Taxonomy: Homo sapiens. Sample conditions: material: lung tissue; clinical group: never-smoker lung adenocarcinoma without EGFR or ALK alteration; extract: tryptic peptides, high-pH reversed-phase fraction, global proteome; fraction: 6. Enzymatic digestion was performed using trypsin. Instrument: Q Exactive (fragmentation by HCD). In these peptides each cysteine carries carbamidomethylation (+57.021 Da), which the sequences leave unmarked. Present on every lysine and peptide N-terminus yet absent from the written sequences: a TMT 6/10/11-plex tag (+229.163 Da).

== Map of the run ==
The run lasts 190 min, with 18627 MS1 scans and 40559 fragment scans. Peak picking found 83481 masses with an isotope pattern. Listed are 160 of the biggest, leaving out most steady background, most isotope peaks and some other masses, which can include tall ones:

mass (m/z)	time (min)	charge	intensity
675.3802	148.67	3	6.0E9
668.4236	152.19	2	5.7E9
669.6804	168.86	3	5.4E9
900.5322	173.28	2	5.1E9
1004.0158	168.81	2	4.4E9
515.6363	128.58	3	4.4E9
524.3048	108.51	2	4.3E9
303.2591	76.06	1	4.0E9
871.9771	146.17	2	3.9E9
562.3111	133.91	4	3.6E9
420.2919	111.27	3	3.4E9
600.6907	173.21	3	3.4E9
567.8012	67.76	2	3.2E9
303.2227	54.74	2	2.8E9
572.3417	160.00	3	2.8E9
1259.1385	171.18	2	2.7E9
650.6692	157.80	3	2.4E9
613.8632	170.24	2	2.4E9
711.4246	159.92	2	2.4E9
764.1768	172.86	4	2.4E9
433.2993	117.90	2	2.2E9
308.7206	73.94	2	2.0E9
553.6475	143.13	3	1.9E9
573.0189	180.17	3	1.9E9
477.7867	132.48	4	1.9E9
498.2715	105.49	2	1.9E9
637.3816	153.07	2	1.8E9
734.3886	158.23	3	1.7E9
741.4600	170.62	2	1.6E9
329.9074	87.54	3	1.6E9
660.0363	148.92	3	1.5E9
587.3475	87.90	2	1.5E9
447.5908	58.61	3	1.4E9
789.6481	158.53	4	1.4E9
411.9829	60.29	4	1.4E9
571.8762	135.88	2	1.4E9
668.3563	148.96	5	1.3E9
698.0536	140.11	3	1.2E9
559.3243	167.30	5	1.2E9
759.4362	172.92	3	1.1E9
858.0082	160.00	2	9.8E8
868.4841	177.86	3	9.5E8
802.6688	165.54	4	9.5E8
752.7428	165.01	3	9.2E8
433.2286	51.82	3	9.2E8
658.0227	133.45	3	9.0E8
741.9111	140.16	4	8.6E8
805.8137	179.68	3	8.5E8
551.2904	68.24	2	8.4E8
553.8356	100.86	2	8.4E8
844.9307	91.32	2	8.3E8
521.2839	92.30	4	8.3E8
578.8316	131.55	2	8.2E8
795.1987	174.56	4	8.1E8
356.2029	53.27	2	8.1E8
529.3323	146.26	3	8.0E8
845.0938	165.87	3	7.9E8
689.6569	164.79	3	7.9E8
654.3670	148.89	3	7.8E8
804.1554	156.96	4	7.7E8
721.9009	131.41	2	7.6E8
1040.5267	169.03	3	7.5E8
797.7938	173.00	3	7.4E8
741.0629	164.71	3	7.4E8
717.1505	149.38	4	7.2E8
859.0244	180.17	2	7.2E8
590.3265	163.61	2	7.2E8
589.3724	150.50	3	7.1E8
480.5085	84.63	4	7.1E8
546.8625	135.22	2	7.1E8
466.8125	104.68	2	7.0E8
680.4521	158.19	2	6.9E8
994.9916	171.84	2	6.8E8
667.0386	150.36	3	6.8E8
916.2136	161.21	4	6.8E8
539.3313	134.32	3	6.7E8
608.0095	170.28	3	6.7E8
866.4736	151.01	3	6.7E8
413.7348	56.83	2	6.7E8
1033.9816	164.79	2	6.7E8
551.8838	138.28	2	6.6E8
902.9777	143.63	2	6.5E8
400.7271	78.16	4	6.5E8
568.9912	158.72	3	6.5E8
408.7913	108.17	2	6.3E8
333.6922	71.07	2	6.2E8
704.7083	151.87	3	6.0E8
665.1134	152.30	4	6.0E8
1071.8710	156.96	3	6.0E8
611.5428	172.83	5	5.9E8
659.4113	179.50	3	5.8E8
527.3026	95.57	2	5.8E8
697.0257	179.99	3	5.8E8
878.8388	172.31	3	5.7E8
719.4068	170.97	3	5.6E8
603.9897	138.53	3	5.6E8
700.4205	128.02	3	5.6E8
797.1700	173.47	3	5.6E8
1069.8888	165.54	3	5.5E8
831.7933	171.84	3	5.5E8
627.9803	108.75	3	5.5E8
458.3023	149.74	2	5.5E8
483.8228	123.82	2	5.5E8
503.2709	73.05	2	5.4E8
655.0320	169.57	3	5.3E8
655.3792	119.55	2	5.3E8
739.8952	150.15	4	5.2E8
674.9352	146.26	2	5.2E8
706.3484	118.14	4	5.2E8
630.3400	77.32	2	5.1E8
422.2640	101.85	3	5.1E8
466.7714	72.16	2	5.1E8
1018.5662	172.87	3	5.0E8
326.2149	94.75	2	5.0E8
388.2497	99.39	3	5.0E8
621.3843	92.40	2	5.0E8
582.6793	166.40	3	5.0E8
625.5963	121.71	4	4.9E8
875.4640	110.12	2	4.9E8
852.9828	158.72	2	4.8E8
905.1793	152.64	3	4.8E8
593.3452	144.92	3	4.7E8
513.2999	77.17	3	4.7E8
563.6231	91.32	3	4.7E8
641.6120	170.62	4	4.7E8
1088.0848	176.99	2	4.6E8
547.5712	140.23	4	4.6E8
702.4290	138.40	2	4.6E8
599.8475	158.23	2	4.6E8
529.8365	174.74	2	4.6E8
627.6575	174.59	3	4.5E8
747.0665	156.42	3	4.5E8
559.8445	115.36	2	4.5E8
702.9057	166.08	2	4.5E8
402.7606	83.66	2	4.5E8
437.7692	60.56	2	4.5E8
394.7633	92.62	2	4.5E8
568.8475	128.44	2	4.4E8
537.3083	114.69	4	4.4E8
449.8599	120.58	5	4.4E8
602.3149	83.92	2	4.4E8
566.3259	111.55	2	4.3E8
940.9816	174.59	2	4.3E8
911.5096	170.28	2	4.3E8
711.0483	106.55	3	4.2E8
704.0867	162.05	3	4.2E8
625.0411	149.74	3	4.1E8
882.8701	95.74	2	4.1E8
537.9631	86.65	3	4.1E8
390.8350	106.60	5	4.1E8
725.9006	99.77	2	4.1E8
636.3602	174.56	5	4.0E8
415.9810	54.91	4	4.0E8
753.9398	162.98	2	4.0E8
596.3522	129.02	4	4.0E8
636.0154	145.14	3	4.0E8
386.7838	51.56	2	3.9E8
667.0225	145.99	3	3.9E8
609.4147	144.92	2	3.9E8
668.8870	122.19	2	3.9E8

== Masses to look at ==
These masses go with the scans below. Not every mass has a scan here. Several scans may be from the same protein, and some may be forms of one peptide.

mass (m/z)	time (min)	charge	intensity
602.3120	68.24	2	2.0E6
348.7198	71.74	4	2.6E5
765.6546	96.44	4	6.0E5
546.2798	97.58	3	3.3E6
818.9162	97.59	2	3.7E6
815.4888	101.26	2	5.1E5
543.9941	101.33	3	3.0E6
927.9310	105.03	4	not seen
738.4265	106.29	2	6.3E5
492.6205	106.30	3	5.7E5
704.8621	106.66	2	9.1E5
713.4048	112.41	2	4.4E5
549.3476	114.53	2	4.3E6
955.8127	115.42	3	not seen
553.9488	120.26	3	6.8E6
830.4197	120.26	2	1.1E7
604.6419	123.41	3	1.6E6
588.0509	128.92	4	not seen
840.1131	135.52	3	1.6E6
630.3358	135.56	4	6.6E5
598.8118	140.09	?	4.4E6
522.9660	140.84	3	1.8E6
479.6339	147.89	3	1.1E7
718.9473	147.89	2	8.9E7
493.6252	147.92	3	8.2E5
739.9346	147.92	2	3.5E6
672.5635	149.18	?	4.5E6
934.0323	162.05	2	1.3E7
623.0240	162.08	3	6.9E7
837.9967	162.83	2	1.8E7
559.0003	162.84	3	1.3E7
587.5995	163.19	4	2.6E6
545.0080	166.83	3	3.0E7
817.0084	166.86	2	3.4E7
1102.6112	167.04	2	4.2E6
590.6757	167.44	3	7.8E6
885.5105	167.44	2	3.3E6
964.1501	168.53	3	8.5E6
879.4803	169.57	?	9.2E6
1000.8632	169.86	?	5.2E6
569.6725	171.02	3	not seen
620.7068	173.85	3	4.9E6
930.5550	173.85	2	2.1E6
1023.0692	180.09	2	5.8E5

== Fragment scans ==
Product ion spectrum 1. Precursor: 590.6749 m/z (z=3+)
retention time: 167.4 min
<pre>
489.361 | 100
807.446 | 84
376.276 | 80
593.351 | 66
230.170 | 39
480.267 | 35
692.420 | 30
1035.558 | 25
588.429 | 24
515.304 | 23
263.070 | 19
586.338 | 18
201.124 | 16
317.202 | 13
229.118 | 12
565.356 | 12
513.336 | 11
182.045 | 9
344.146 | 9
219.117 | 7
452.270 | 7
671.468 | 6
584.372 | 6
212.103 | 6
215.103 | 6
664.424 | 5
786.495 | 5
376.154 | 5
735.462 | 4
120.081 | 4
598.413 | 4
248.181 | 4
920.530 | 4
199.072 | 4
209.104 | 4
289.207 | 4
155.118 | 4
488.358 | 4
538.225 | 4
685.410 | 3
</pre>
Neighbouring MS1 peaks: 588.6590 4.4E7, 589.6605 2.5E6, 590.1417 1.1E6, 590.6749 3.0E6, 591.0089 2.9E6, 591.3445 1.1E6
Fragment ions: 376.276 (y1); 489.361 (y2); 588.429 (y3); 735.462 (y4); 317.202 (b1); 480.267 (b2); 593.351 (b3); 692.420 (b4); 807.446 (b5); 920.530 (b6); 1035.558 (b7); 671.468 (y4-CH4SO); 786.495 (y5-CH4SO); 289.207 (a1); 452.270 (a2); 565.356 (a3); 664.424 (a4); 201.124 (int. DL-CO); 215.103 (int. VD); 229.118 (int. DL); 263.070 (int. DM[Oxidation]); 344.146 (int. DLD); 376.154 (int. LDM[Oxidation]); 230.170 (cleaved tag)
Top hit: SYLVDLDM[Oxidation]VLK (confident, 99%)
Source protein: Aldehyde dehydrogenase, mitochondrial (ALDH2, P05091)

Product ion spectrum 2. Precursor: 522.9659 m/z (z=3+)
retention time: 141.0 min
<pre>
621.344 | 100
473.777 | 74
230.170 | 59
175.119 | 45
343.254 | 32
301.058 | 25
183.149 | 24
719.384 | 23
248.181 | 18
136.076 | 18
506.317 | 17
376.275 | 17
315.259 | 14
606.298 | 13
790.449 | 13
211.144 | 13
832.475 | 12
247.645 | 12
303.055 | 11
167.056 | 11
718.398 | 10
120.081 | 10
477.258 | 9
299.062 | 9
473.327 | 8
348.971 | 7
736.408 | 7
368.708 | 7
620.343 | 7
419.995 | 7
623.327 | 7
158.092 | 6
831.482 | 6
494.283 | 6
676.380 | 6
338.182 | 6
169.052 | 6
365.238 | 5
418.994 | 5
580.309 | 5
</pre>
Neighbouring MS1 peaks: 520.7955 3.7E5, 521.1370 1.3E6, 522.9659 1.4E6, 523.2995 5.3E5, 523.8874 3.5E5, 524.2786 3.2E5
Fragment ions: 175.119 (y1); 494.283 (y3); 247.645 (y3(2+)); 623.327 (y4); 736.408 (y5); 368.708 (y5(2+)); 473.777 (y7(2+)); 343.254 (b1); 506.317 (b2); 621.344 (b3); 718.398 (b4); 831.482 (b5); 158.092 (y1-NH3); 477.258 (y3-NH3); 606.298 (y4-NH3); 719.384 (y5-NH3); 832.475 (y6-NH3); 315.259 (a1); 183.149 (int. PL-CO); 211.144 (int. PL); 136.076 (imm(Y)); 230.170 (cleaved tag)
Top hit: LYDPLLEYRR (confident, 99%)
Source protein: Phosphatidylinositol-3,5-bisphosphate 3-phosphatase MTMR2 (MTMR2, Q13614)

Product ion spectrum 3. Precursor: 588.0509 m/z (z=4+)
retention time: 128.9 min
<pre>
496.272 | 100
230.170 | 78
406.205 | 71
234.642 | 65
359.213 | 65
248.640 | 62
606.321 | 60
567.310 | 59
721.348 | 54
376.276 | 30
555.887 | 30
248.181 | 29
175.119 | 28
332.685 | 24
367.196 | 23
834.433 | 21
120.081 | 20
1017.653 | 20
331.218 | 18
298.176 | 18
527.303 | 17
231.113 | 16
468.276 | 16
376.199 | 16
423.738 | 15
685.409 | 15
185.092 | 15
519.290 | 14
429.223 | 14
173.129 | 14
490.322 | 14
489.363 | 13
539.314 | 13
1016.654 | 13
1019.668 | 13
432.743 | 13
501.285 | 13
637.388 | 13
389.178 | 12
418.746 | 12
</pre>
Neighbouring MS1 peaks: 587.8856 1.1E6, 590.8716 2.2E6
Fragment ions: 175.119 (y1); 406.205 (y4); 519.290 (y5); 606.321 (y6); 721.348 (y7); 834.433 (y8); 359.213 (b1); 496.272 (b2); 248.640 (b2(2+)); 567.310 (b3); 332.685 (b4(2+)); 376.199 (b5(2+)); 432.743 (b6(2+)); 389.178 (y4-NH3); 367.196 (b5-H2O(2+)); 423.738 (b6-H2O(2+)); 331.218 (a1); 468.276 (a2); 539.314 (a3); 185.092 (int. PS); 298.176 (int. PSI); 120.081 (imm(F)); 230.170 (cleaved tag)
Top hit: EHAPSIIFM[Oxidation]DEIDSIGSSR (fairly confident, 90%)
Source protein: 26S proteasome regulatory subunit 8 (PSMC5, P62195)

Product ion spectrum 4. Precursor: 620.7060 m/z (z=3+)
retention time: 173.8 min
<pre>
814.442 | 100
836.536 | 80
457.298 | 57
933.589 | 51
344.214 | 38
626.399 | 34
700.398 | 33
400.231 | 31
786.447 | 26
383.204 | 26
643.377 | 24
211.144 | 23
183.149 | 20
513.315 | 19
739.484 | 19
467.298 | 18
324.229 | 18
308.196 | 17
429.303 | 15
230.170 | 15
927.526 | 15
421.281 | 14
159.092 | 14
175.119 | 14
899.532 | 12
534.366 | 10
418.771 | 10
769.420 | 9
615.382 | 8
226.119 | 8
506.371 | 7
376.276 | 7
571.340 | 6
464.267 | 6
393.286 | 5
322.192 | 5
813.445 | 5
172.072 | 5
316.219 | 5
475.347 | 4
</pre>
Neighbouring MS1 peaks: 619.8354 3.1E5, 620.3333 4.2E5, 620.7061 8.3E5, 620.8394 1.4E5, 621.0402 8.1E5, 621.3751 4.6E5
Fragment ions: 175.119 (y1); 400.231 (y3); 513.315 (y4); 626.399 (y5); 739.484 (y6); 836.536 (y7); 418.771 (y7(2+)); 933.589 (y8); 467.298 (y8(2+)); 344.214 (b1); 457.298 (b2); 643.377 (b3); 700.398 (b4); 814.442 (b5); 927.526 (b6); 383.204 (y3-NH3); 316.219 (a1); 429.303 (a2); 615.382 (a3); 786.447 (a5); 899.532 (a6); 172.072 (int. GN); 183.149 (int. LP-CO); 211.144 (int. LP); 226.119 (int. PQ); 308.196 (int. LPP); 324.229 (int. PLL); 421.281 (int. LPPL); 534.366 (int. PPLLL); 159.092 (imm(W)); 230.170 (cleaved tag)
Top hit: NLWGNLPPLLLPQR (confident, 99%)
Source protein: Cancer/testis antigen 47A (CT47A1, Q5JQC4)

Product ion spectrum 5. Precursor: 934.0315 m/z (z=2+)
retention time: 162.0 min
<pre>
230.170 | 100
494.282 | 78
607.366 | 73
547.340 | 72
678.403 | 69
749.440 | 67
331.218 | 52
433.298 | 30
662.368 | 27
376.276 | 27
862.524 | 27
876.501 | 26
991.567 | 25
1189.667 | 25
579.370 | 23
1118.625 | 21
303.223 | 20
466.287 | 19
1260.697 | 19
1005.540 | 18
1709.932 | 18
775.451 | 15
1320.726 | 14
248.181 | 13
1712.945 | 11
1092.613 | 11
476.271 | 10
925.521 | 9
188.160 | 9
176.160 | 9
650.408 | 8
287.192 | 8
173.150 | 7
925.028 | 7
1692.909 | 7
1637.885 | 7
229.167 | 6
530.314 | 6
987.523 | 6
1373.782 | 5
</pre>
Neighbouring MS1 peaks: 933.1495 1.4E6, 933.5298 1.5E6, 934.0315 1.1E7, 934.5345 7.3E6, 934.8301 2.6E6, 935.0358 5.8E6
Fragment ions: 376.276 (y1); 433.298 (y2); 547.340 (y3); 662.368 (y4); 775.451 (y5); 876.501 (y6); 1005.540 (y7); 1118.625 (y8); 1189.667 (y9); 1260.697 (y10); 1373.782 (y11); 331.218 (b1); 494.282 (b2); 607.366 (b3); 678.403 (b4); 749.440 (b5); 862.524 (b6); 991.567 (b7); 1092.613 (b8); 1320.726 (b10); 530.314 (y3-NH3); 987.523 (y7-H2O); 476.271 (b2-H2O); 303.223 (a1); 466.287 (a2); 579.370 (a3); 650.408 (a4); 925.028 (precursor-H2O(2+)); 925.521 (precursor-NH3(2+)); 230.170 (cleaved tag)
Top hit: TYLAALETLDNGK (confident, 99%)
Source protein: Aldehyde dehydrogenase, mitochondrial (ALDH2, P05091)

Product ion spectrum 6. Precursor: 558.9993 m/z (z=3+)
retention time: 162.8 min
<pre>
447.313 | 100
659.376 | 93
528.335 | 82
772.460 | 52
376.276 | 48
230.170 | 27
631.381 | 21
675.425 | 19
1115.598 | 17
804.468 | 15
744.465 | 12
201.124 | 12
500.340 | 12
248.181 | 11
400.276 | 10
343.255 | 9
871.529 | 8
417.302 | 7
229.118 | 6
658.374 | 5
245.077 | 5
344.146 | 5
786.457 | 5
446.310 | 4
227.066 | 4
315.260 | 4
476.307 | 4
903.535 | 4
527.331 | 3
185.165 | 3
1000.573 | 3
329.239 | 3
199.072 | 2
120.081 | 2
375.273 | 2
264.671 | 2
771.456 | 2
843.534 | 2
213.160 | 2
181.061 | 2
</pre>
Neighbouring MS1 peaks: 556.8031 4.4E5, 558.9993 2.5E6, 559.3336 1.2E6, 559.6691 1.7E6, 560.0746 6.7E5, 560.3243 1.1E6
Fragment ions: 376.276 (y1); 447.313 (y2); 675.425 (y4); 804.468 (y5); 903.535 (y6); 343.255 (b1); 400.276 (b2); 528.335 (b3); 659.376 (b4); 772.460 (b5); 871.529 (b6); 1000.573 (b7); 1115.598 (b8); 786.457 (y5-H2O); 315.260 (a1); 500.340 (a3); 631.381 (a4); 744.465 (a5); 843.534 (a6); 185.165 (int. LV-CO); 201.124 (int. VE-CO); 213.160 (int. LV); 227.066 (int. ED-H2O); 229.118 (int. VE); 245.077 (int. ED); 344.146 (int. VED); 230.170 (cleaved tag)
Top hit: LGQMLVEDIAK (confident, 99%)
Source protein: Glutathione hydrolase 5 proenzyme (GGT5, P36269)

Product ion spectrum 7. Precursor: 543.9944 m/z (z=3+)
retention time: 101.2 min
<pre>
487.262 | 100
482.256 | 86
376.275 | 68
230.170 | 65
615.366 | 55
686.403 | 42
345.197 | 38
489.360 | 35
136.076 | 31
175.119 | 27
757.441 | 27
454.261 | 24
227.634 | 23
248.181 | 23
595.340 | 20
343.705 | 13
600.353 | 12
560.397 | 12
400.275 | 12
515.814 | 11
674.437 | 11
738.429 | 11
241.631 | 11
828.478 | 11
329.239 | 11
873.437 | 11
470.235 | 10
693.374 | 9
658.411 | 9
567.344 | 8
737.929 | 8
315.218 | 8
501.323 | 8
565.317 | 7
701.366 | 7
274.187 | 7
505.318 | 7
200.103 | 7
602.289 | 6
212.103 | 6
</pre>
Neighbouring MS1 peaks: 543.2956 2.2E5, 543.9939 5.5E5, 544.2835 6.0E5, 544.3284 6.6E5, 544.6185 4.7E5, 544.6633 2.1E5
Fragment ions: 376.275 (y1); 489.360 (y2); 560.397 (y3); 674.437 (y4); 329.239 (b1); 400.275 (b2); 501.323 (b3); 615.366 (b4); 686.403 (b5); 757.441 (b6); 828.478 (b7); 658.411 (a5); 230.170 (cleaved tag)
Top hit: VATNAAAQNAIK (confident, 99%)
Source protein: Talin-2 (TLN2, Q9Y4G6)
Further peaks fit a co-eluting peptide: DHLYGTLDPNTR, charge 3, m/z 544.28; its peaks: 175.119 (y1); 482.256 (b2); 487.262 (y4); 595.340 (b3); 602.289 (y5); 873.437 (y8)

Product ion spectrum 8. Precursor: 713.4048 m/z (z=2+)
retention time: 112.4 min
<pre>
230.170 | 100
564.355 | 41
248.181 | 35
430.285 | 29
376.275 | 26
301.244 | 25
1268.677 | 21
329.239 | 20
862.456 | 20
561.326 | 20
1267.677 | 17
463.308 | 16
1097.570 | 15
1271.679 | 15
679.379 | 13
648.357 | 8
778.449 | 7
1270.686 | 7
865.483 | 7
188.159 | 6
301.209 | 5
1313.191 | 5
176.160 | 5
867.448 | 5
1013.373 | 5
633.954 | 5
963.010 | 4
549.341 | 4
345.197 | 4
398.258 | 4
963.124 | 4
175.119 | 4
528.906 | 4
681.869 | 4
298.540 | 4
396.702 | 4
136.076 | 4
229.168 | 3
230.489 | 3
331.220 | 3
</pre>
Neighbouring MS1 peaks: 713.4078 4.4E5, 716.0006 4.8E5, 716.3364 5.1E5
Fragment ions: 376.275 (y1); 463.308 (y2); 564.355 (y3); 679.379 (y4); 778.449 (y5); 865.483 (y6); 1097.570 (y8); 329.239 (b1); 430.285 (b2); 561.326 (b3); 648.357 (b4); 862.456 (b6); 301.244 (a1); 230.170 (cleaved tag)
Top hit: VTMSVDTSK (confident, 99%)
Source protein: Immunoglobulin heavy variable 4-28 (IGHV4-28, A0A0C4DH34)

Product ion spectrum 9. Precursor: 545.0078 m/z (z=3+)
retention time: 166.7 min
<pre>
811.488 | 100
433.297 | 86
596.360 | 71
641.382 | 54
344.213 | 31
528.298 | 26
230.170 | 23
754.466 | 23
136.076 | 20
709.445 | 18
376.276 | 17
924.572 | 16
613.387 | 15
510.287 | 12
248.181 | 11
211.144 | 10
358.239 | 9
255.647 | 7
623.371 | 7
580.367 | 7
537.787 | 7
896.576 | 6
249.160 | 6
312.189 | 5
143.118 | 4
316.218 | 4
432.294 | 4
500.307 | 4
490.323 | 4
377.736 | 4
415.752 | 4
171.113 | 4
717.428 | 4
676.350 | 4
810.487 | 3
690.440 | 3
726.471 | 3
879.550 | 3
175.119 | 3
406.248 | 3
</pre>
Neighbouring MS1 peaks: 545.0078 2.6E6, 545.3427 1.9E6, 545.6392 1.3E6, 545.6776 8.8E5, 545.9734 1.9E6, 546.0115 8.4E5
Fragment ions: 376.276 (y1); 433.297 (y2); 596.360 (y3); 709.445 (y4); 879.550 (y6); 344.213 (b1); 528.298 (b3); 641.382 (b4); 754.466 (b5); 811.488 (b6); 924.572 (b7); 510.287 (b3-H2O); 623.371 (b4-H2O); 316.218 (a1); 500.307 (a3); 613.387 (a4); 726.471 (a5); 896.576 (a7); 143.118 (int. LG-CO); 171.113 (int. LG); 136.076 (imm(Y)); 230.170 (cleaved tag)
Top hit: NPSLLGILYGK (confident, 99%)
Source protein: 1-acyl-sn-glycerol-3-phosphate acyltransferase gamma (AGPAT3, Q9NRZ7)

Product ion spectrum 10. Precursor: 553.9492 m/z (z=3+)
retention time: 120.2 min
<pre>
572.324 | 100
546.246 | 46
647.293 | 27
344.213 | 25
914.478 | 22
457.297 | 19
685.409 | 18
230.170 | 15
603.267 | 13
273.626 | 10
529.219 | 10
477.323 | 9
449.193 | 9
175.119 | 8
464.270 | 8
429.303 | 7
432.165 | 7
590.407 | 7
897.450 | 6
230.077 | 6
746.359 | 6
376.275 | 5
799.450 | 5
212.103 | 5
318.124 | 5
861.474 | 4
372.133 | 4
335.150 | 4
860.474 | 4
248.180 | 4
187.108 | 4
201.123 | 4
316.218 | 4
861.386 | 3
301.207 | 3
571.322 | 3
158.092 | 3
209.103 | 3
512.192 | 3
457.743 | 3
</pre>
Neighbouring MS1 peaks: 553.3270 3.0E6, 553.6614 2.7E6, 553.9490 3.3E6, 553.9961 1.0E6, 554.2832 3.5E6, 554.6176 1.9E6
Fragment ions: 175.119 (y1); 335.150 (y2); 449.193 (y3); 546.246 (y4); 273.626 (y4(2+)); 647.293 (y5); 746.359 (y6); 861.386 (y7); 344.213 (b1); 457.297 (b2); 572.324 (b3); 685.409 (b4); 799.450 (b5); 914.478 (b6); 158.092 (y1-NH3); 318.124 (y2-NH3); 432.165 (y3-NH3); 529.219 (y4-NH3); 897.450 (b6-NH3); 316.218 (a1); 429.303 (a2); 201.123 (int. VT); 212.103 (int. PN); 230.077 (int. ND); 372.133 (int. PNC); 230.170 (cleaved tag)
Top hit: NIDINDVTPNCR (confident, 99%)
Source protein: 26S proteasome regulatory subunit 8 (PSMC5, P62195)

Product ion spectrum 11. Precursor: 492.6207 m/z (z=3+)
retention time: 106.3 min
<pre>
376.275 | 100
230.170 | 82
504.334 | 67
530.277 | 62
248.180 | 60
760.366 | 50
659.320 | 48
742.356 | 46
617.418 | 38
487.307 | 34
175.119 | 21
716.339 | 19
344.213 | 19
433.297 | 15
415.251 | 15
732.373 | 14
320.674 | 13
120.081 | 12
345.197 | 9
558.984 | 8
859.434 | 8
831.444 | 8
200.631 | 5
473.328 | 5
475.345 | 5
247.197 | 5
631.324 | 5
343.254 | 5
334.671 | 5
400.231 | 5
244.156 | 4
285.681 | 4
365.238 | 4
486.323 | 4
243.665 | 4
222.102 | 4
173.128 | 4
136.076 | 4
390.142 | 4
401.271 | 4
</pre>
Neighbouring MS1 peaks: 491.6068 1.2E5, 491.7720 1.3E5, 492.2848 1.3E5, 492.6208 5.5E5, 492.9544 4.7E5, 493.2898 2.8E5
Fragment ions: 376.275 (y1); 504.334 (y2); 617.418 (y3); 344.213 (b1); 415.251 (b2); 530.277 (b3); 659.320 (b4); 760.366 (b5); 859.434 (b6); 486.323 (y2-H2O); 487.307 (y2-NH3); 244.156 (y2-NH3(2+)); 742.356 (b5-H2O); 631.324 (a4); 732.373 (a5); 831.444 (a6); 230.170 (cleaved tag)
Top hit: NADETVLQK (confident, 99%)
Source protein: Dedicator of cytokinesis protein 7 (DOCK7, Q96N67)

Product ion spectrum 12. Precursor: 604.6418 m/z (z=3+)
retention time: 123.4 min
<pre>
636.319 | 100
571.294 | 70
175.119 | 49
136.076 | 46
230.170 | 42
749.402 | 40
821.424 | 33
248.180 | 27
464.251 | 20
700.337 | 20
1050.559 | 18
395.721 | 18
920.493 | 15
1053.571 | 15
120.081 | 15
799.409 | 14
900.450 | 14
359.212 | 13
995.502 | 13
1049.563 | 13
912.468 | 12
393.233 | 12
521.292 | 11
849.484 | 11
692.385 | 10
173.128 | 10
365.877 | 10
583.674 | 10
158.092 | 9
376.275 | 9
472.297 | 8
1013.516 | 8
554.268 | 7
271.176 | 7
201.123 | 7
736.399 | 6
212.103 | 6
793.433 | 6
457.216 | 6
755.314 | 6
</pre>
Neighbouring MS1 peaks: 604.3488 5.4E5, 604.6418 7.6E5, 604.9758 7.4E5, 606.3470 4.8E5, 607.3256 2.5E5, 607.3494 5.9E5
Fragment ions: 175.119 (y1); 571.294 (y5); 700.337 (y6); 799.409 (y7); 900.450 (y8); 393.233 (b1); 521.292 (b2); 636.319 (b3); 749.402 (b4); 912.468 (b5); 1013.516 (b6); 158.092 (y1-NH3); 457.216 (y4-NH3); 554.268 (y5-NH3); 995.502 (b6-H2O); 173.128 (int. TV-CO); 201.123 (int. TV); 212.103 (int. PN); 136.076 (imm(Y)); 230.170 (cleaved tag)
Top hit: YQDLYTVEPNNAR (confident, 99%)
Source protein: Voltage-dependent calcium channel subunit alpha-2/delta-1 (CACNA2D1, P54289)

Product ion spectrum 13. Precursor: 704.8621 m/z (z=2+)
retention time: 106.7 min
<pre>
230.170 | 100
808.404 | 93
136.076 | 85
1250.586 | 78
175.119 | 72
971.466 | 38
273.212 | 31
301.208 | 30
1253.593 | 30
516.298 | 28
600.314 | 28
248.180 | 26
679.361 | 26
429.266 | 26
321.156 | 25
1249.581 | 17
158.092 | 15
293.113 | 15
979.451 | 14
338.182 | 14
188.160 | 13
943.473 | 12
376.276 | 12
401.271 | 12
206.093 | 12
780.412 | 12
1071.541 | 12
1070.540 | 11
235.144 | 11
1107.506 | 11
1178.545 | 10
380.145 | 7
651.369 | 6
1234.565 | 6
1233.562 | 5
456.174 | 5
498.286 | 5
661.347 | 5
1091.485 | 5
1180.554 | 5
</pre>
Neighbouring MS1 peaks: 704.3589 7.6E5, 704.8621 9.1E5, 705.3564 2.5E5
Fragment ions: nothing assigned
Top hit: no peptide assigned

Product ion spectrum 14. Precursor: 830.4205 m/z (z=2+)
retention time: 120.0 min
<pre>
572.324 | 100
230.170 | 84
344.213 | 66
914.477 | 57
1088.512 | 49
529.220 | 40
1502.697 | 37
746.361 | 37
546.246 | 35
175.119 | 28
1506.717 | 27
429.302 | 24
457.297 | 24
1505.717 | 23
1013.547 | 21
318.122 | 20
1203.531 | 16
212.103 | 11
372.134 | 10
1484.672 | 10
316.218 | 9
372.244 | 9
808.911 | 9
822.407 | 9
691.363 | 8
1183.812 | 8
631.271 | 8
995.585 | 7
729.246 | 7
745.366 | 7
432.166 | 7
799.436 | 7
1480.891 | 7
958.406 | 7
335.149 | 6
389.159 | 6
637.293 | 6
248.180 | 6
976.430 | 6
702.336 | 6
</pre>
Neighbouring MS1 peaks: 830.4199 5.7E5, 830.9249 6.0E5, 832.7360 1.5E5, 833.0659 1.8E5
The same neutral mass as scan 10, in a different charge state and at about the same time. The peaks in common include scan 10's b1, b2, b3, b6, y1, y2, y4 and y6.
Fragment ions: 175.119 (y1); 335.149 (y2); 546.246 (y4); 746.361 (y6); 1088.512 (y9); 1203.531 (y10); 344.213 (b1); 457.297 (b2); 572.324 (b3); 914.477 (b6); 1013.547 (b7); 318.122 (y2-NH3); 432.166 (y3-NH3); 529.220 (y4-NH3); 958.406 (y8-NH3); 316.218 (a1); 429.302 (a2); 212.103 (int. PN); 372.134 (int. PNC); 230.170 (cleaved tag)
Top hit: NIDINDVTPNCR (confident, 99%)
Source protein: 26S proteasome regulatory subunit 8 (PSMC5, P62195)

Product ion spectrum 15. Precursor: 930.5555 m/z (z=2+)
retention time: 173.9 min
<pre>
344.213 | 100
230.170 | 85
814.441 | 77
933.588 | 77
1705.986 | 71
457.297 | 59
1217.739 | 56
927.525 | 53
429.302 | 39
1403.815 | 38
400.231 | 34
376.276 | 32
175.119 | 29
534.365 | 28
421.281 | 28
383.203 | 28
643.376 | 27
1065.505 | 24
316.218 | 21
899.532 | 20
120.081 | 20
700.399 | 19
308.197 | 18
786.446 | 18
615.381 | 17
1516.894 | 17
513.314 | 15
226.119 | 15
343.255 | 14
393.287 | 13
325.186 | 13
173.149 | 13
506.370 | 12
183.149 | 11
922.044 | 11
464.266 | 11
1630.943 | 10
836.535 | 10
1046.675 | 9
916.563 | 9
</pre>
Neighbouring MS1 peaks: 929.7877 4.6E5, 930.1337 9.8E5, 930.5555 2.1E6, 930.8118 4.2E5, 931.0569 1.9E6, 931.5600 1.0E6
Same neutral mass as scan 4, in a different charge state and at about the same time. The peaks in common include that scan's b4, b5, b6, y1, y3, y4, y7 and y8.
Fragment ions: 175.119 (y1); 400.231 (y3); 513.314 (y4); 836.535 (y7); 933.588 (y8); 1046.675 (y9); 1217.739 (y11); 1403.815 (y12); 1516.894 (y13); 344.213 (b1); 457.297 (b2); 643.376 (b3); 700.399 (b4); 814.441 (b5); 927.525 (b6); 383.203 (y3-NH3); 916.563 (y8-NH3); 316.218 (a1); 429.302 (a2); 615.381 (a3); 786.446 (a5); 899.532 (a6); 922.044 (precursor-NH3(2+)); 226.119 (int. PQ); 308.197 (int. LPP); 325.186 (int. NLP); 421.281 (int. LPPL); 534.365 (int. PPLLL); 230.170 (cleaved tag)
Top hit: NLWGNLPPLLLPQR (confident, 99%)
Source protein: Cancer/testis antigen 47A (CT47A1, Q5JQC4)

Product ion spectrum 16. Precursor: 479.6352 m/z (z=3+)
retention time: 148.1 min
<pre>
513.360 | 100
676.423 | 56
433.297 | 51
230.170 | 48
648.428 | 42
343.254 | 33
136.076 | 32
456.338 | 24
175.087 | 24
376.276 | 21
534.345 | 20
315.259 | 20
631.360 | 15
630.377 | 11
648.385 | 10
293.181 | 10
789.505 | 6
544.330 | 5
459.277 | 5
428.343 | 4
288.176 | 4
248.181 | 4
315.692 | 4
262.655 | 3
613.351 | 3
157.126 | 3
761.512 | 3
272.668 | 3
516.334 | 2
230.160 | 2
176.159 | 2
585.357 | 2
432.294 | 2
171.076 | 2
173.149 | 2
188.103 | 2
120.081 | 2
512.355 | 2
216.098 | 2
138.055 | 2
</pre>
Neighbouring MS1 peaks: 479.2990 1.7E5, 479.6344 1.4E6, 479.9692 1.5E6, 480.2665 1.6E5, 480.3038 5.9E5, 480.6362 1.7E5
Fragment ions: 376.276 (y1); 433.297 (y2); 534.345 (y3); 648.385 (y4); 343.254 (b1); 456.338 (b2); 513.360 (b3); 676.423 (b4); 789.505 (b5); 516.334 (y3-H2O); 630.377 (y4-H2O); 631.360 (y4-NH3); 315.692 (y4-H2O(2+)); 315.259 (a1); 428.343 (a2); 648.428 (a4); 761.512 (a5); 188.103 (int. NT-CO); 216.098 (int. NT); 136.076 (imm(Y)); 230.170 (cleaved tag)
Top hit: ILGYINTGK (confident, 99%)
Source protein: Aldehyde dehydrogenase, mitochondrial (ALDH2, P05091)

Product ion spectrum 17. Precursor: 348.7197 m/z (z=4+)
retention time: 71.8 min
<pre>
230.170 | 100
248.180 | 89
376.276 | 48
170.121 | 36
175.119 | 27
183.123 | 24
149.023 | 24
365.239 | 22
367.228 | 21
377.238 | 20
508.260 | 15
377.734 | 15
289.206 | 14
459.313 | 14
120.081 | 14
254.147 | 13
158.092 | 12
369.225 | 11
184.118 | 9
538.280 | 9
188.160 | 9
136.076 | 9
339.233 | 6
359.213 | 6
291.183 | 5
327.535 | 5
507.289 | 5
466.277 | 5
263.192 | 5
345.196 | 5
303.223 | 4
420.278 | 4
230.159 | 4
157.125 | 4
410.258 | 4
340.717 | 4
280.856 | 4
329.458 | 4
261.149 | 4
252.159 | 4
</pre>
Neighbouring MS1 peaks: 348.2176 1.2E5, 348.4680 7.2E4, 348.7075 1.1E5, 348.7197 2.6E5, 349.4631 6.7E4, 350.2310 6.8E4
Fragment ions: nothing assigned
Top hit: unassigned

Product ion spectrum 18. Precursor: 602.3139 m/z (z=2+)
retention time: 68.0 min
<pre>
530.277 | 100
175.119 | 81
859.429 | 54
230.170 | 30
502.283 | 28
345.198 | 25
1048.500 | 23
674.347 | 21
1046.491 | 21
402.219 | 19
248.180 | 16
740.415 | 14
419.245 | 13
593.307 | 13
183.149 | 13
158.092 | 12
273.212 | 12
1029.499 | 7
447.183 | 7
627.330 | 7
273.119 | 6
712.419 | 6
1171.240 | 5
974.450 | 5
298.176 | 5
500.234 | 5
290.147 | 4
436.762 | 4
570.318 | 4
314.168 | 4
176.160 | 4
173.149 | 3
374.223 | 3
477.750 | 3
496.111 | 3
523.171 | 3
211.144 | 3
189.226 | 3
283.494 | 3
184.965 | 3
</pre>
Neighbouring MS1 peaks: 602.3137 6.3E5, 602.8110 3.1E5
Fragment ions: 175.119 (y1); 290.147 (y2); 674.347 (y6); 859.429 (y8); 345.198 (b1); 402.219 (b2); 530.277 (b3); 627.330 (b4); 740.415 (b5); 1029.499 (b8); 158.092 (y1-NH3); 273.119 (y2-NH3); 447.183 (y4-NH3); 374.223 (a2); 502.283 (a3); 712.419 (a5); 593.307 (precursor-H2O(2+)); 183.149 (int. PI-CO); 211.144 (int. PI); 298.176 (int. PIS); 500.234 (int. PISSD); 230.170 (cleaved tag)
Top hit: DGQPISSDR (confident, 99%)
Source protein: Papilin (PAPLN, O95428)

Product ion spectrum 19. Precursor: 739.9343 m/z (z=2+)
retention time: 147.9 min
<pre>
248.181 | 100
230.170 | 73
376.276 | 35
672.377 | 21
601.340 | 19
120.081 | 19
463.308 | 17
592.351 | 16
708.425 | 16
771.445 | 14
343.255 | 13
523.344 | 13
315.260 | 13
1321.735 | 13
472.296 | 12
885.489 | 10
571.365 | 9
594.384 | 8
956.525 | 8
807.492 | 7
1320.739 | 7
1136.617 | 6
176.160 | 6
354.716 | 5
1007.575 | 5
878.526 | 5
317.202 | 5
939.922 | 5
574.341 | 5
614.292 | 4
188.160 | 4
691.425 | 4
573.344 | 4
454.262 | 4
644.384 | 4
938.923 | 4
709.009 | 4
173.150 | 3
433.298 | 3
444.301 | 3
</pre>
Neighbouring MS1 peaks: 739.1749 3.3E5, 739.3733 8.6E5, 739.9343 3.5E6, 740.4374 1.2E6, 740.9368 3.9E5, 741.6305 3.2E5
Fragment ions: 376.276 (y1); 523.344 (y2); 594.384 (y3); 708.425 (y4); 354.716 (y4(2+)); 807.492 (y5); 878.526 (y6); 1007.575 (y7); 1136.617 (y8); 343.255 (b1); 472.296 (b2); 601.340 (b3); 672.377 (b4); 771.445 (b5); 885.489 (b6); 956.525 (b7); 315.260 (a1); 444.301 (a2); 573.344 (a3); 644.384 (a4); 120.081 (imm(F)); 230.170 (cleaved tag)
Top hit: IEEAVNAFK (confident, 99%)
Source protein: Aspartyl/asparaginyl beta-hydroxylase (ASPH, Q12797)

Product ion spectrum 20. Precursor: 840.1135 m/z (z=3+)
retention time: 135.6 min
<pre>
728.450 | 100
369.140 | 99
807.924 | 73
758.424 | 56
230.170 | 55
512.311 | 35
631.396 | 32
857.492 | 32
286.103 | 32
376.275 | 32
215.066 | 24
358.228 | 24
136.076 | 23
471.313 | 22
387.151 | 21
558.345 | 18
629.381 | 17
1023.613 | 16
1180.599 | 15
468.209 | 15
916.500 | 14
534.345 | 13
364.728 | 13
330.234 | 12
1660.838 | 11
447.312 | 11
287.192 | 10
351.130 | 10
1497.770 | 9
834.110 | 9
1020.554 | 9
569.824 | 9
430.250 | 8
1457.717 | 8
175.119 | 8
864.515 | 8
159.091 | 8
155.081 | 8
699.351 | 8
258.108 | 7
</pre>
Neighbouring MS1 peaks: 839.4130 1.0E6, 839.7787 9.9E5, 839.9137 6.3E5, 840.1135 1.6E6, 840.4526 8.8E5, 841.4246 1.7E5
Fragment ions: 376.275 (y1); 1023.613 (y7); 512.311 (y7(2+)); 569.824 (y8(2+)); 1497.770 (y11); 1660.838 (y12); 287.192 (b1); 358.228 (b2); 471.313 (b3); 558.345 (b4); 629.381 (b5); 758.424 (b6); 857.492 (b7); 1020.554 (b8); 864.515 (y5-NH3); 330.234 (a2); 834.110 (precursor-NH3(3+)); 258.108 (int. DAA); 387.151 (int. EDAA); 136.076 (imm(Y)); 230.170 (cleaved tag)
Top hit: GAISAEVYTEEDAASYVRK with an M+1 precursor (confident, 99%)
Source protein: cAMP-dependent protein kinase type I-alpha regulatory subunit (PRKAR1A, P10644)

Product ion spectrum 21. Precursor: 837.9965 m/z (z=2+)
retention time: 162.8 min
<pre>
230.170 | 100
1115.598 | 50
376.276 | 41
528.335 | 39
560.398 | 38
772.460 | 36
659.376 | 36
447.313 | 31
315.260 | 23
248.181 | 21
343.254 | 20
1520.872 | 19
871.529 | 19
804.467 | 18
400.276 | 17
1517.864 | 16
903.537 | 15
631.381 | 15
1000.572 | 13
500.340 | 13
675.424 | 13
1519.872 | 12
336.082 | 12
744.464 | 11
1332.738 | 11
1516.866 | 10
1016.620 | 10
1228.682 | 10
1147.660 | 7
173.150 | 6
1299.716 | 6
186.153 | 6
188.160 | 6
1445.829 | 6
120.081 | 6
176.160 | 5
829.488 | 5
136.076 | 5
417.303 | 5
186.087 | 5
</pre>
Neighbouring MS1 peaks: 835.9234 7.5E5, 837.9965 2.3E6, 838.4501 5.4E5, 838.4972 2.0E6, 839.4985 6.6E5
Same neutral mass as scan 6, at another charge and at about the same time. Shared peaks include scan 6's b6, b7, b8, y1, y2, y4, y5 and y6.
Fragment ions: 376.276 (y1); 447.313 (y2); 560.398 (y3); 675.424 (y4); 804.467 (y5); 903.537 (y6); 1016.620 (y7); 1147.660 (y8); 1332.738 (y10); 343.254 (b1); 400.276 (b2); 528.335 (b3); 659.376 (b4); 772.460 (b5); 871.529 (b6); 1000.572 (b7); 1115.598 (b8); 1228.682 (b9); 1299.716 (b10); 315.260 (a1); 500.340 (a3); 631.381 (a4); 744.464 (a5); 829.488 (precursor-NH3(2+)); 186.087 (int. GQ); 230.170 (cleaved tag)
Top hit: LGQMLVEDIAK (confident, 99%)
Source protein: Glutathione hydrolase 5 proenzyme (GGT5, P36269)

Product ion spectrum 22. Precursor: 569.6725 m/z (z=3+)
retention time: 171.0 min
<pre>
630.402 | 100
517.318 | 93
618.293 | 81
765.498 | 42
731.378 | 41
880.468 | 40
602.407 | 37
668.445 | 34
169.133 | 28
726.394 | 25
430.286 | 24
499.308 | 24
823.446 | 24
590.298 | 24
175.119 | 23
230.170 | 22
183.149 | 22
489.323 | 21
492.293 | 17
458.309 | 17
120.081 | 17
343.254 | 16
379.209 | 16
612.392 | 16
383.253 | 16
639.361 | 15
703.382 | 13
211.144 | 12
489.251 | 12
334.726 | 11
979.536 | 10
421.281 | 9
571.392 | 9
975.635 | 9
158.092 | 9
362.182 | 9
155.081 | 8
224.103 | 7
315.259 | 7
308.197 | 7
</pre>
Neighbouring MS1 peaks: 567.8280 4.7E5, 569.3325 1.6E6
Fragment ions: 175.119 (y1); 379.209 (y3); 492.293 (y4); 639.361 (y5); 726.394 (y6); 823.446 (y7); 880.468 (y8); 979.536 (y9); 343.254 (b1); 430.286 (b2); 517.318 (b3); 630.402 (b4); 158.092 (y1-NH3); 362.182 (y3-NH3); 499.308 (b3-H2O); 612.392 (b4-H2O); 315.259 (a1); 489.323 (a3); 602.407 (a4); 155.081 (int. GP); 183.149 (int. LP-CO); 211.144 (int. LP); 120.081 (imm(F)); 230.170 (cleaved tag)
Top hit: LSSLPVGPSFLGFR with an M+1 precursor (fairly confident, 90%)
Source protein: Constitutive coactivator of PPAR-gamma-like protein 2 (FAM120C, Q9NX05)

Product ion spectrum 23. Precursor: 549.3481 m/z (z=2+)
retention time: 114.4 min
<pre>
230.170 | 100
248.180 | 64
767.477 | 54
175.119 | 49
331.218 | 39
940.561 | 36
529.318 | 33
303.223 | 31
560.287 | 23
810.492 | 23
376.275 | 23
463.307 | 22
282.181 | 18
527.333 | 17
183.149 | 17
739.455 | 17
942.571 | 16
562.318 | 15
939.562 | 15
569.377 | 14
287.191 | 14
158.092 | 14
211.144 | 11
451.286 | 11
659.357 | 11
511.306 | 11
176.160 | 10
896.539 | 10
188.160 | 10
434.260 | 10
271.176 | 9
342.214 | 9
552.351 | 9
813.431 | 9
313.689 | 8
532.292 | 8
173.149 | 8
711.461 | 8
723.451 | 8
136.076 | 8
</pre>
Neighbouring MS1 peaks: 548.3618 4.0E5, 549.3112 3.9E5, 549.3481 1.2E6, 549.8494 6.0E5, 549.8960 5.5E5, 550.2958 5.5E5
Fragment ions: 175.119 (y1); 569.377 (y5); 767.477 (y7); 331.218 (b1); 529.318 (b3); 739.455 (b5); 810.492 (b6); 158.092 (y1-NH3); 271.176 (y2-NH3); 342.214 (y3-NH3); 552.351 (y5-NH3); 511.306 (b3-H2O); 303.223 (a1); 711.461 (a5); 282.181 (int. PLA); 230.170 (cleaved tag)
Top hit: TPTPLALR (confident, 98%)
Source protein: Ankyrin-1 (ANK1, P16157)

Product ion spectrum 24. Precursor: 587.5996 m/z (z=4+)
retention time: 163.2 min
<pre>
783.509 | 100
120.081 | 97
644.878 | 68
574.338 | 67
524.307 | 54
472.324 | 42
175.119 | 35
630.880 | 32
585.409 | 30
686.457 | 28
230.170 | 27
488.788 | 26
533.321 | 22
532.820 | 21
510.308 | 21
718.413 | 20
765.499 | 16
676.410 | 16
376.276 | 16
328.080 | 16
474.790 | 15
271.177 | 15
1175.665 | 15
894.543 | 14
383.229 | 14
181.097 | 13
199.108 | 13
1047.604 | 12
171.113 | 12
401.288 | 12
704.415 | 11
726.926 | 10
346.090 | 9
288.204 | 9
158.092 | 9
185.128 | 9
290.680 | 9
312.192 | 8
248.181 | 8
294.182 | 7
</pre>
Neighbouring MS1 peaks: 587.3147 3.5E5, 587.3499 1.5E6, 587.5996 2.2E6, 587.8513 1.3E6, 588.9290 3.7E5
Fragment ions: 175.119 (y1); 288.204 (y2); 401.288 (y3); 472.324 (y4); 585.409 (y5); 686.457 (y6); 783.509 (y7); 290.680 (b3(2+)); 488.788 (b6(2+)); 1047.604 (b7); 524.307 (b7(2+)); 1175.665 (b8); 644.878 (b9(2+)); 718.413 (b10(2+)); 158.092 (y1-NH3); 271.177 (y2-NH3); 765.499 (y7-H2O); 894.543 (y8-NH3); 676.410 (b4-NH3); 171.113 (int. PT-CO); 181.097 (int. PT-H2O); 185.128 (int. IA); 199.108 (int. PT); 294.182 (int. PTI-H2O); 312.192 (int. PTI); 383.229 (int. PTIA); 120.081 (imm(F)); 230.170 (cleaved tag)
Top hit: HGRLPWAQLFQPTIALLR with an M+1 precursor (confident, 99%)
Source protein: Glutathione hydrolase 5 proenzyme (GGT5, P36269)

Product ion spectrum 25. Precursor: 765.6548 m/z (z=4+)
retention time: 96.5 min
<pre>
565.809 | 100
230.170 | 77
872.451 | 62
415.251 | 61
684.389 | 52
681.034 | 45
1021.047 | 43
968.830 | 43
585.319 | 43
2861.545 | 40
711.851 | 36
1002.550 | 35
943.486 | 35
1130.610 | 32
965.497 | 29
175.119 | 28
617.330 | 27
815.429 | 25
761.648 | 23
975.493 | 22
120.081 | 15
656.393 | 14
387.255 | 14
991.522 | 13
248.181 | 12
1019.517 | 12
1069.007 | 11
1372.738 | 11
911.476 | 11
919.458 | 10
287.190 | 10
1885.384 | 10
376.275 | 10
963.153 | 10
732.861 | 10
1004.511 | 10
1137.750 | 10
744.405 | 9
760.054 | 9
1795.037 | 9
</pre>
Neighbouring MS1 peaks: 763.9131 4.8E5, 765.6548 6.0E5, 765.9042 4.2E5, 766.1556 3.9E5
Fragment ions: nothing assigned
Top hit: unknown

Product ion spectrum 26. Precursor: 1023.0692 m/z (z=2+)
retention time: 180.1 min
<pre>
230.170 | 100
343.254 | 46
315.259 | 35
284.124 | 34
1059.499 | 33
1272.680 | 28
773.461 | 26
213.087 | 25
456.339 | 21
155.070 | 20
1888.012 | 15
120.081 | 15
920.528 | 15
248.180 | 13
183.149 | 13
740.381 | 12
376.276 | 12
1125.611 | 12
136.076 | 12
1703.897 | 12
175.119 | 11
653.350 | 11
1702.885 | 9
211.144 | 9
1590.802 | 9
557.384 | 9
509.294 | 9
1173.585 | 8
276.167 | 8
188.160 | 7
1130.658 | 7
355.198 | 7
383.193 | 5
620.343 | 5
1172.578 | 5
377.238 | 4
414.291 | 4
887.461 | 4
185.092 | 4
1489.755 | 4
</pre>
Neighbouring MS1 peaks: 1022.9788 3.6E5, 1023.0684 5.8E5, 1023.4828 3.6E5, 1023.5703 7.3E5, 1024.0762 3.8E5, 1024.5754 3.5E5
Fragment ions: 175.119 (y1); 1125.611 (y9); 1272.680 (y10); 1702.885 (y14); 343.254 (b1); 456.339 (b2); 557.384 (b3); 773.461 (b5); 920.528 (b6); 1130.658 (b8); 315.259 (a1); 620.343 (int. PLYFV); 120.081 (imm(F)); 136.076 (imm(Y)); 230.170 (cleaved tag); 1703.897 (y14 M+1)
Top hit: IITTDFPLYFVIMSR (confident, 99%)
Source protein: Ankyrin-1 (ANK1, P16157)

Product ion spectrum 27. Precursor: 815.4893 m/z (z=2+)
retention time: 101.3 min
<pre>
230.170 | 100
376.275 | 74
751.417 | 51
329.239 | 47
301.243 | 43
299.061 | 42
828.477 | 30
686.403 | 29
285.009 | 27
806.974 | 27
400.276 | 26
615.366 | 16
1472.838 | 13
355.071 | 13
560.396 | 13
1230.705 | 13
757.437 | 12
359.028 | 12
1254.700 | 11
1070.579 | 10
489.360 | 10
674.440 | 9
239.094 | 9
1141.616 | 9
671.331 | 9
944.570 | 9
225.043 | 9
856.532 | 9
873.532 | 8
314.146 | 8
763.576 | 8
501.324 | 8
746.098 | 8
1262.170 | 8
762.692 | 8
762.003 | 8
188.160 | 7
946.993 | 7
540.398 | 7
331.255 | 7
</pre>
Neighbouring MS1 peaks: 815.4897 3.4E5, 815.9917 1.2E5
Same neutral mass as scan 7, at another charge and at about the same time. The peaks in common include that scan's b4, b5, b6, b7, y1, y2, y3 and y4.
Fragment ions: 376.275 (y1); 489.360 (y2); 560.396 (y3); 674.440 (y4); 873.532 (y6); 944.570 (y7); 1230.705 (y10); 329.239 (b1); 400.276 (b2); 501.324 (b3); 615.366 (b4); 686.403 (b5); 757.437 (b6); 828.477 (b7); 1070.579 (b9); 1141.616 (b10); 1254.700 (b11); 301.243 (a1); 806.974 (precursor-NH3(2+)); 314.146 (int. AQN); 230.170 (cleaved tag)
Top hit: VATNAAAQNAIK (confident, 99%)
Source protein: Talin-2 (TLN2, Q9Y4G6)

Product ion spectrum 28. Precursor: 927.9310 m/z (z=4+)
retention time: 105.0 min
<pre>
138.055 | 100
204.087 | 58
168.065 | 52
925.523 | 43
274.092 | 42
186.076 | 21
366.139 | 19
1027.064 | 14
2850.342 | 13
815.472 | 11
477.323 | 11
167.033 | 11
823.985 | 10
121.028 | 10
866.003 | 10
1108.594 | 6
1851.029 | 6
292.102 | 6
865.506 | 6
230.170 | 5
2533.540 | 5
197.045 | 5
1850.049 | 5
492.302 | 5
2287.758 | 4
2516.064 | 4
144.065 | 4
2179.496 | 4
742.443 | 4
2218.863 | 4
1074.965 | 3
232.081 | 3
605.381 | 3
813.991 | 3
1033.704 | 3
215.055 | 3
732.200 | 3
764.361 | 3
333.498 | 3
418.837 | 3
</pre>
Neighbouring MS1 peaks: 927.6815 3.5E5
Fragment ions: nothing assigned
Top hit: none found

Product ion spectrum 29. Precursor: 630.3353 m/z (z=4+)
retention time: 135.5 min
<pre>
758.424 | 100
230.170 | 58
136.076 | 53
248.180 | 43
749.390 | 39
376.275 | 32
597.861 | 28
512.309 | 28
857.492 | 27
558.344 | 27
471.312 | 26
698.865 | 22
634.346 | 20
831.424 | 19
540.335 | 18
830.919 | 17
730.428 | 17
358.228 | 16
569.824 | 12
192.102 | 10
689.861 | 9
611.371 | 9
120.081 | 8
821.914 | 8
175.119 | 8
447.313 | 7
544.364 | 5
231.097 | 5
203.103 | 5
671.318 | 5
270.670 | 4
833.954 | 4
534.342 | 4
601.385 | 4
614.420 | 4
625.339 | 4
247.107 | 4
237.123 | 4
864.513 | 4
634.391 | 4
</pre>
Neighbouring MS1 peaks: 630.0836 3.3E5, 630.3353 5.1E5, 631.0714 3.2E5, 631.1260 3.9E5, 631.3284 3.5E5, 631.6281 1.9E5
Fragment ions: 376.275 (y1); 512.309 (y7(2+)); 569.824 (y8(2+)); 634.346 (y9(2+)); 698.865 (y10(2+)); 749.390 (y11(2+)); 830.919 (y12(2+)); 358.228 (b2); 471.312 (b3); 558.344 (b4); 758.424 (b6); 857.492 (b7); 614.420 (y3-NH3); 864.513 (y5-NH3); 625.339 (y9-H2O(2+)); 689.861 (y10-H2O(2+)); 821.914 (y12-H2O(2+)); 540.335 (b4-H2O); 611.371 (b5-H2O); 730.428 (a6); 203.103 (int. TE-CO); 231.097 (int. TE); 136.076 (imm(Y)); 230.170 (cleaved tag); 831.424 (y12(2+) M+1)
Top hit: GAISAEVYTEEDAASYVRK with an M+1 precursor (confident, 99%)
Source protein: cAMP-dependent protein kinase type I-alpha regulatory subunit (PRKAR1A, P10644)

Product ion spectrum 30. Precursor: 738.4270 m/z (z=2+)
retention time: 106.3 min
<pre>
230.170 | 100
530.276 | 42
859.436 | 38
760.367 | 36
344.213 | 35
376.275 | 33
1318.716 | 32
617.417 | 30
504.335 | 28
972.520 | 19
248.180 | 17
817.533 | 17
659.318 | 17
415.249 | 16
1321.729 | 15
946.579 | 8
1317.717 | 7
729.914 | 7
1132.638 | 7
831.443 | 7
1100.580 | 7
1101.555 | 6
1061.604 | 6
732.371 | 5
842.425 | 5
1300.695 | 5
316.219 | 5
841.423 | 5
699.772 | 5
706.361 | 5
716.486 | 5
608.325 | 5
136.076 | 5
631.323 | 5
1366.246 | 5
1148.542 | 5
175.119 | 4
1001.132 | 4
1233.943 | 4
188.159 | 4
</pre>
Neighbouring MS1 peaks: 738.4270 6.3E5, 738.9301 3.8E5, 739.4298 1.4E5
Same neutral mass as scan 11, in a different charge state and at about the same time. The peaks in common include scan 11's b2, b3, b4, b5, b6, y1, y2 and y3.
Fragment ions: 376.275 (y1); 504.335 (y2); 617.417 (y3); 716.486 (y4); 817.533 (y5); 946.579 (y6); 1061.604 (y7); 1132.638 (y8); 344.213 (b1); 415.249 (b2); 530.276 (b3); 659.318 (b4); 760.367 (b5); 859.436 (b6); 972.520 (b7); 1100.580 (b8); 841.423 (b6-H2O); 316.219 (a1); 631.323 (a4); 732.371 (a5); 831.443 (a6); 729.914 (precursor-NH3(2+)); 230.170 (cleaved tag); 842.425 (b6-H2O M+1)
Top hit: NADETVLQK (confident, 99%)
Source protein: Dedicator of cytokinesis protein 7 (DOCK7, Q96N67)

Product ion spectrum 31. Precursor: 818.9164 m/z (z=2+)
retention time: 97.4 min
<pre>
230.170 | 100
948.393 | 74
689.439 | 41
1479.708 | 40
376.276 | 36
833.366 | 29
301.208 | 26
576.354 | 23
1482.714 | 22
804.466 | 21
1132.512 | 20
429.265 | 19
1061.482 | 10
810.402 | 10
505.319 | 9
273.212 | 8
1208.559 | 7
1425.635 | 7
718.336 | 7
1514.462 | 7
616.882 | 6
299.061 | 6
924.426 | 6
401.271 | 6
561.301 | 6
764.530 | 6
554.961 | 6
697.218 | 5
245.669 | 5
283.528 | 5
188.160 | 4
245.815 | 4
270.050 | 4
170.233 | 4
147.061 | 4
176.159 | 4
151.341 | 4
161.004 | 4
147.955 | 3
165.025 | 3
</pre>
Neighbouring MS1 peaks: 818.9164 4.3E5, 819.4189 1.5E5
Fragment ions: 376.276 (y1); 505.319 (y2); 576.354 (y3); 689.439 (y4); 804.466 (y5); 1208.559 (y8); 301.208 (b1); 429.265 (b2); 718.336 (b4); 833.366 (b5); 948.393 (b6); 1061.482 (b7); 1132.512 (b8); 273.212 (a1); 401.271 (a2); 561.301 (a3); 810.402 (precursor-NH3(2+)); 230.170 (cleaved tag)
Top hit: AQCEDDLAEK (confident, 99%)
Source protein: Aspartyl/asparaginyl beta-hydroxylase (ASPH, Q12797)

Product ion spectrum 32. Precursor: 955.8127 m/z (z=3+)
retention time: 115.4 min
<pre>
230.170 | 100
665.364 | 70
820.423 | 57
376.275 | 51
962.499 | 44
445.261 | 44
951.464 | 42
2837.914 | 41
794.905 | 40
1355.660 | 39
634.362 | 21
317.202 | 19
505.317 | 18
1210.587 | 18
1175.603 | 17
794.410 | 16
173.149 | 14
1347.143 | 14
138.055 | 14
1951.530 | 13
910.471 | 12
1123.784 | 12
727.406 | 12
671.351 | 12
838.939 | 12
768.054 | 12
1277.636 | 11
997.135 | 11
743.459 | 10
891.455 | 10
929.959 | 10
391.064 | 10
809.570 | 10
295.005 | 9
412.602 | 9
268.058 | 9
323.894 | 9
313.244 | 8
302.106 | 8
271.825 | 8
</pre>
Fragment ions: 376.275 (y1); 505.317 (y2); 634.362 (y3); 820.423 (y5); 891.455 (y6); 962.499 (y7); 317.202 (b1); 445.261 (b2); 671.351 (b4); 665.364 (b7(2+)); 794.410 (b9(2+)); 951.464 (b12(2+)); 230.170 (cleaved tag); 794.905 (b9(2+) M+1)
Top hit: SQPEKWDEEAQDAAGEEEK with an M+2 precursor (confident, 99%)
Source protein: Cancer/testis antigen 47A (CT47A1, Q5JQC4) (or a close relative)

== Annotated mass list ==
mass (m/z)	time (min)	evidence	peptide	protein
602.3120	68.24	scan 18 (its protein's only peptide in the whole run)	DGQPISSDR	PAPLN (rests on one peptide)
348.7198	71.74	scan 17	unlabelled	-
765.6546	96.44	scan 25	unlabelled	-
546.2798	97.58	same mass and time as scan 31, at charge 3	AQCEDDLAEK	ASPH
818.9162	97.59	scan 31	AQCEDDLAEK	ASPH
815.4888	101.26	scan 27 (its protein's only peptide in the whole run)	VATNAAAQNAIK	TLN2 (rests on one peptide)
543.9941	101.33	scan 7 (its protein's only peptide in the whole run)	VATNAAAQNAIK	TLN2 (rests on one peptide)
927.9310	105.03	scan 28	unlabelled	-
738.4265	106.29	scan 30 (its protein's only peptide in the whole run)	NADETVLQK	DOCK7 (rests on one peptide)
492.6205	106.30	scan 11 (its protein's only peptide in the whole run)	NADETVLQK	DOCK7 (rests on one peptide)
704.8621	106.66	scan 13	unlabelled	-
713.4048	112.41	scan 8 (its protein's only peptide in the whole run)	VTMSVDTSK	IGHV4-28 (rests on one peptide)
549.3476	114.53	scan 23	TPTPLALR	ANK1
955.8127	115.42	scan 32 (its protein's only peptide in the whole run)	SQPEKWDEEAQDAAGEEEK with an M+2 precursor	CT47A1 (or a close relative) (rests on one peptide)
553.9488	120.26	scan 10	NIDINDVTPNCR	PSMC5
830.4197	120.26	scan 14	NIDINDVTPNCR	PSMC5
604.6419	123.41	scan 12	YQDLYTVEPNNAR	CACNA2D1
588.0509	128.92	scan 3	EHAPSIIFM[Oxidation]DEIDSIGSSR	PSMC5
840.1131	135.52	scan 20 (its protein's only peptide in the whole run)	GAISAEVYTEEDAASYVRK with an M+1 precursor	PRKAR1A (rests on one peptide)
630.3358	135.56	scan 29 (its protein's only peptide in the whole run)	GAISAEVYTEEDAASYVRK with an M+1 precursor	PRKAR1A (rests on one peptide)
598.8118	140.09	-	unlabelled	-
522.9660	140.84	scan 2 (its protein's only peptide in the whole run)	LYDPLLEYRR	MTMR2 (rests on one peptide)
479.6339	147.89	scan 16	ILGYINTGK	ALDH2
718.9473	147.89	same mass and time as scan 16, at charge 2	ILGYINTGK	ALDH2
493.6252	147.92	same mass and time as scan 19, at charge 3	IEEAVNAFK	ASPH
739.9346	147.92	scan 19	IEEAVNAFK	ASPH
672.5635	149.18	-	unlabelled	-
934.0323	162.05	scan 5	TYLAALETLDNGK	ALDH2
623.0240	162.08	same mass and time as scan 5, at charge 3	TYLAALETLDNGK	ALDH2
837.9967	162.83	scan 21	LGQMLVEDIAK	GGT5
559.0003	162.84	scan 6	LGQMLVEDIAK	GGT5
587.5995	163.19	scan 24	HGRLPWAQLFQPTIALLR with an M+1 precursor	GGT5
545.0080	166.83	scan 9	NPSLLGILYGK	AGPAT3
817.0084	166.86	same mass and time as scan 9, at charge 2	NPSLLGILYGK	AGPAT3
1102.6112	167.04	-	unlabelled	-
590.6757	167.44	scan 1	SYLVDLDM[Oxidation]VLK	ALDH2
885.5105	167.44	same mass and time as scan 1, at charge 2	SYLVDLDM[Oxidation]VLK	ALDH2
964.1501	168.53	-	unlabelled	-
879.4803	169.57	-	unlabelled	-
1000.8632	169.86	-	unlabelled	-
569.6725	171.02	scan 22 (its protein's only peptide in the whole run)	LSSLPVGPSFLGFR with an M+1 precursor	FAM120C (rests on one peptide)
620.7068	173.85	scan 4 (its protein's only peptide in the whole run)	NLWGNLPPLLLPQR	CT47A1 (rests on one peptide)
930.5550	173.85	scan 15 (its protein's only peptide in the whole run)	NLWGNLPPLLLPQR	CT47A1 (rests on one peptide)
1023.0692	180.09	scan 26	IITTDFPLYFVIMSR	ANK1

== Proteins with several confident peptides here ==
- Scans 1, 5 and 16: 3 peptides of Aldehyde dehydrogenase, mitochondrial (ALDH2, P05091). These scans cover residues 117-129, 134-144 and 370-378 of its 517 residues.
- Scans 3, 10 and 14: 2 peptides of 26S proteasome regulatory subunit 8 (PSMC5, P62195). These scans cover residues 102-113 and 240-258 of its 406 residues.
- Scans 4, 15 and 32: 2 peptides of Cancer/testis antigen 47A (CT47A1, Q5JQC4). These scans cover residues 160-173 and 252-270 of its 288 residues. 1 of the peptides could also come from a close relative.
- Scans 6, 21 and 24: 2 peptides of Glutathione hydrolase 5 proenzyme (GGT5, P36269). These scans cover residues 154-171 and 240-250 of its 586 residues.
- Scans 19 and 31: 2 peptides of Aspartyl/asparaginyl beta-hydroxylase (ASPH, Q12797). These scans cover residues 357-365 and 382-391 of its 758 residues.
- Scans 23 and 26: 2 peptides of Ankyrin-1 (ANK1, P16157). These scans cover residues 1054-1068 and 1378-1385 of its 1881 residues.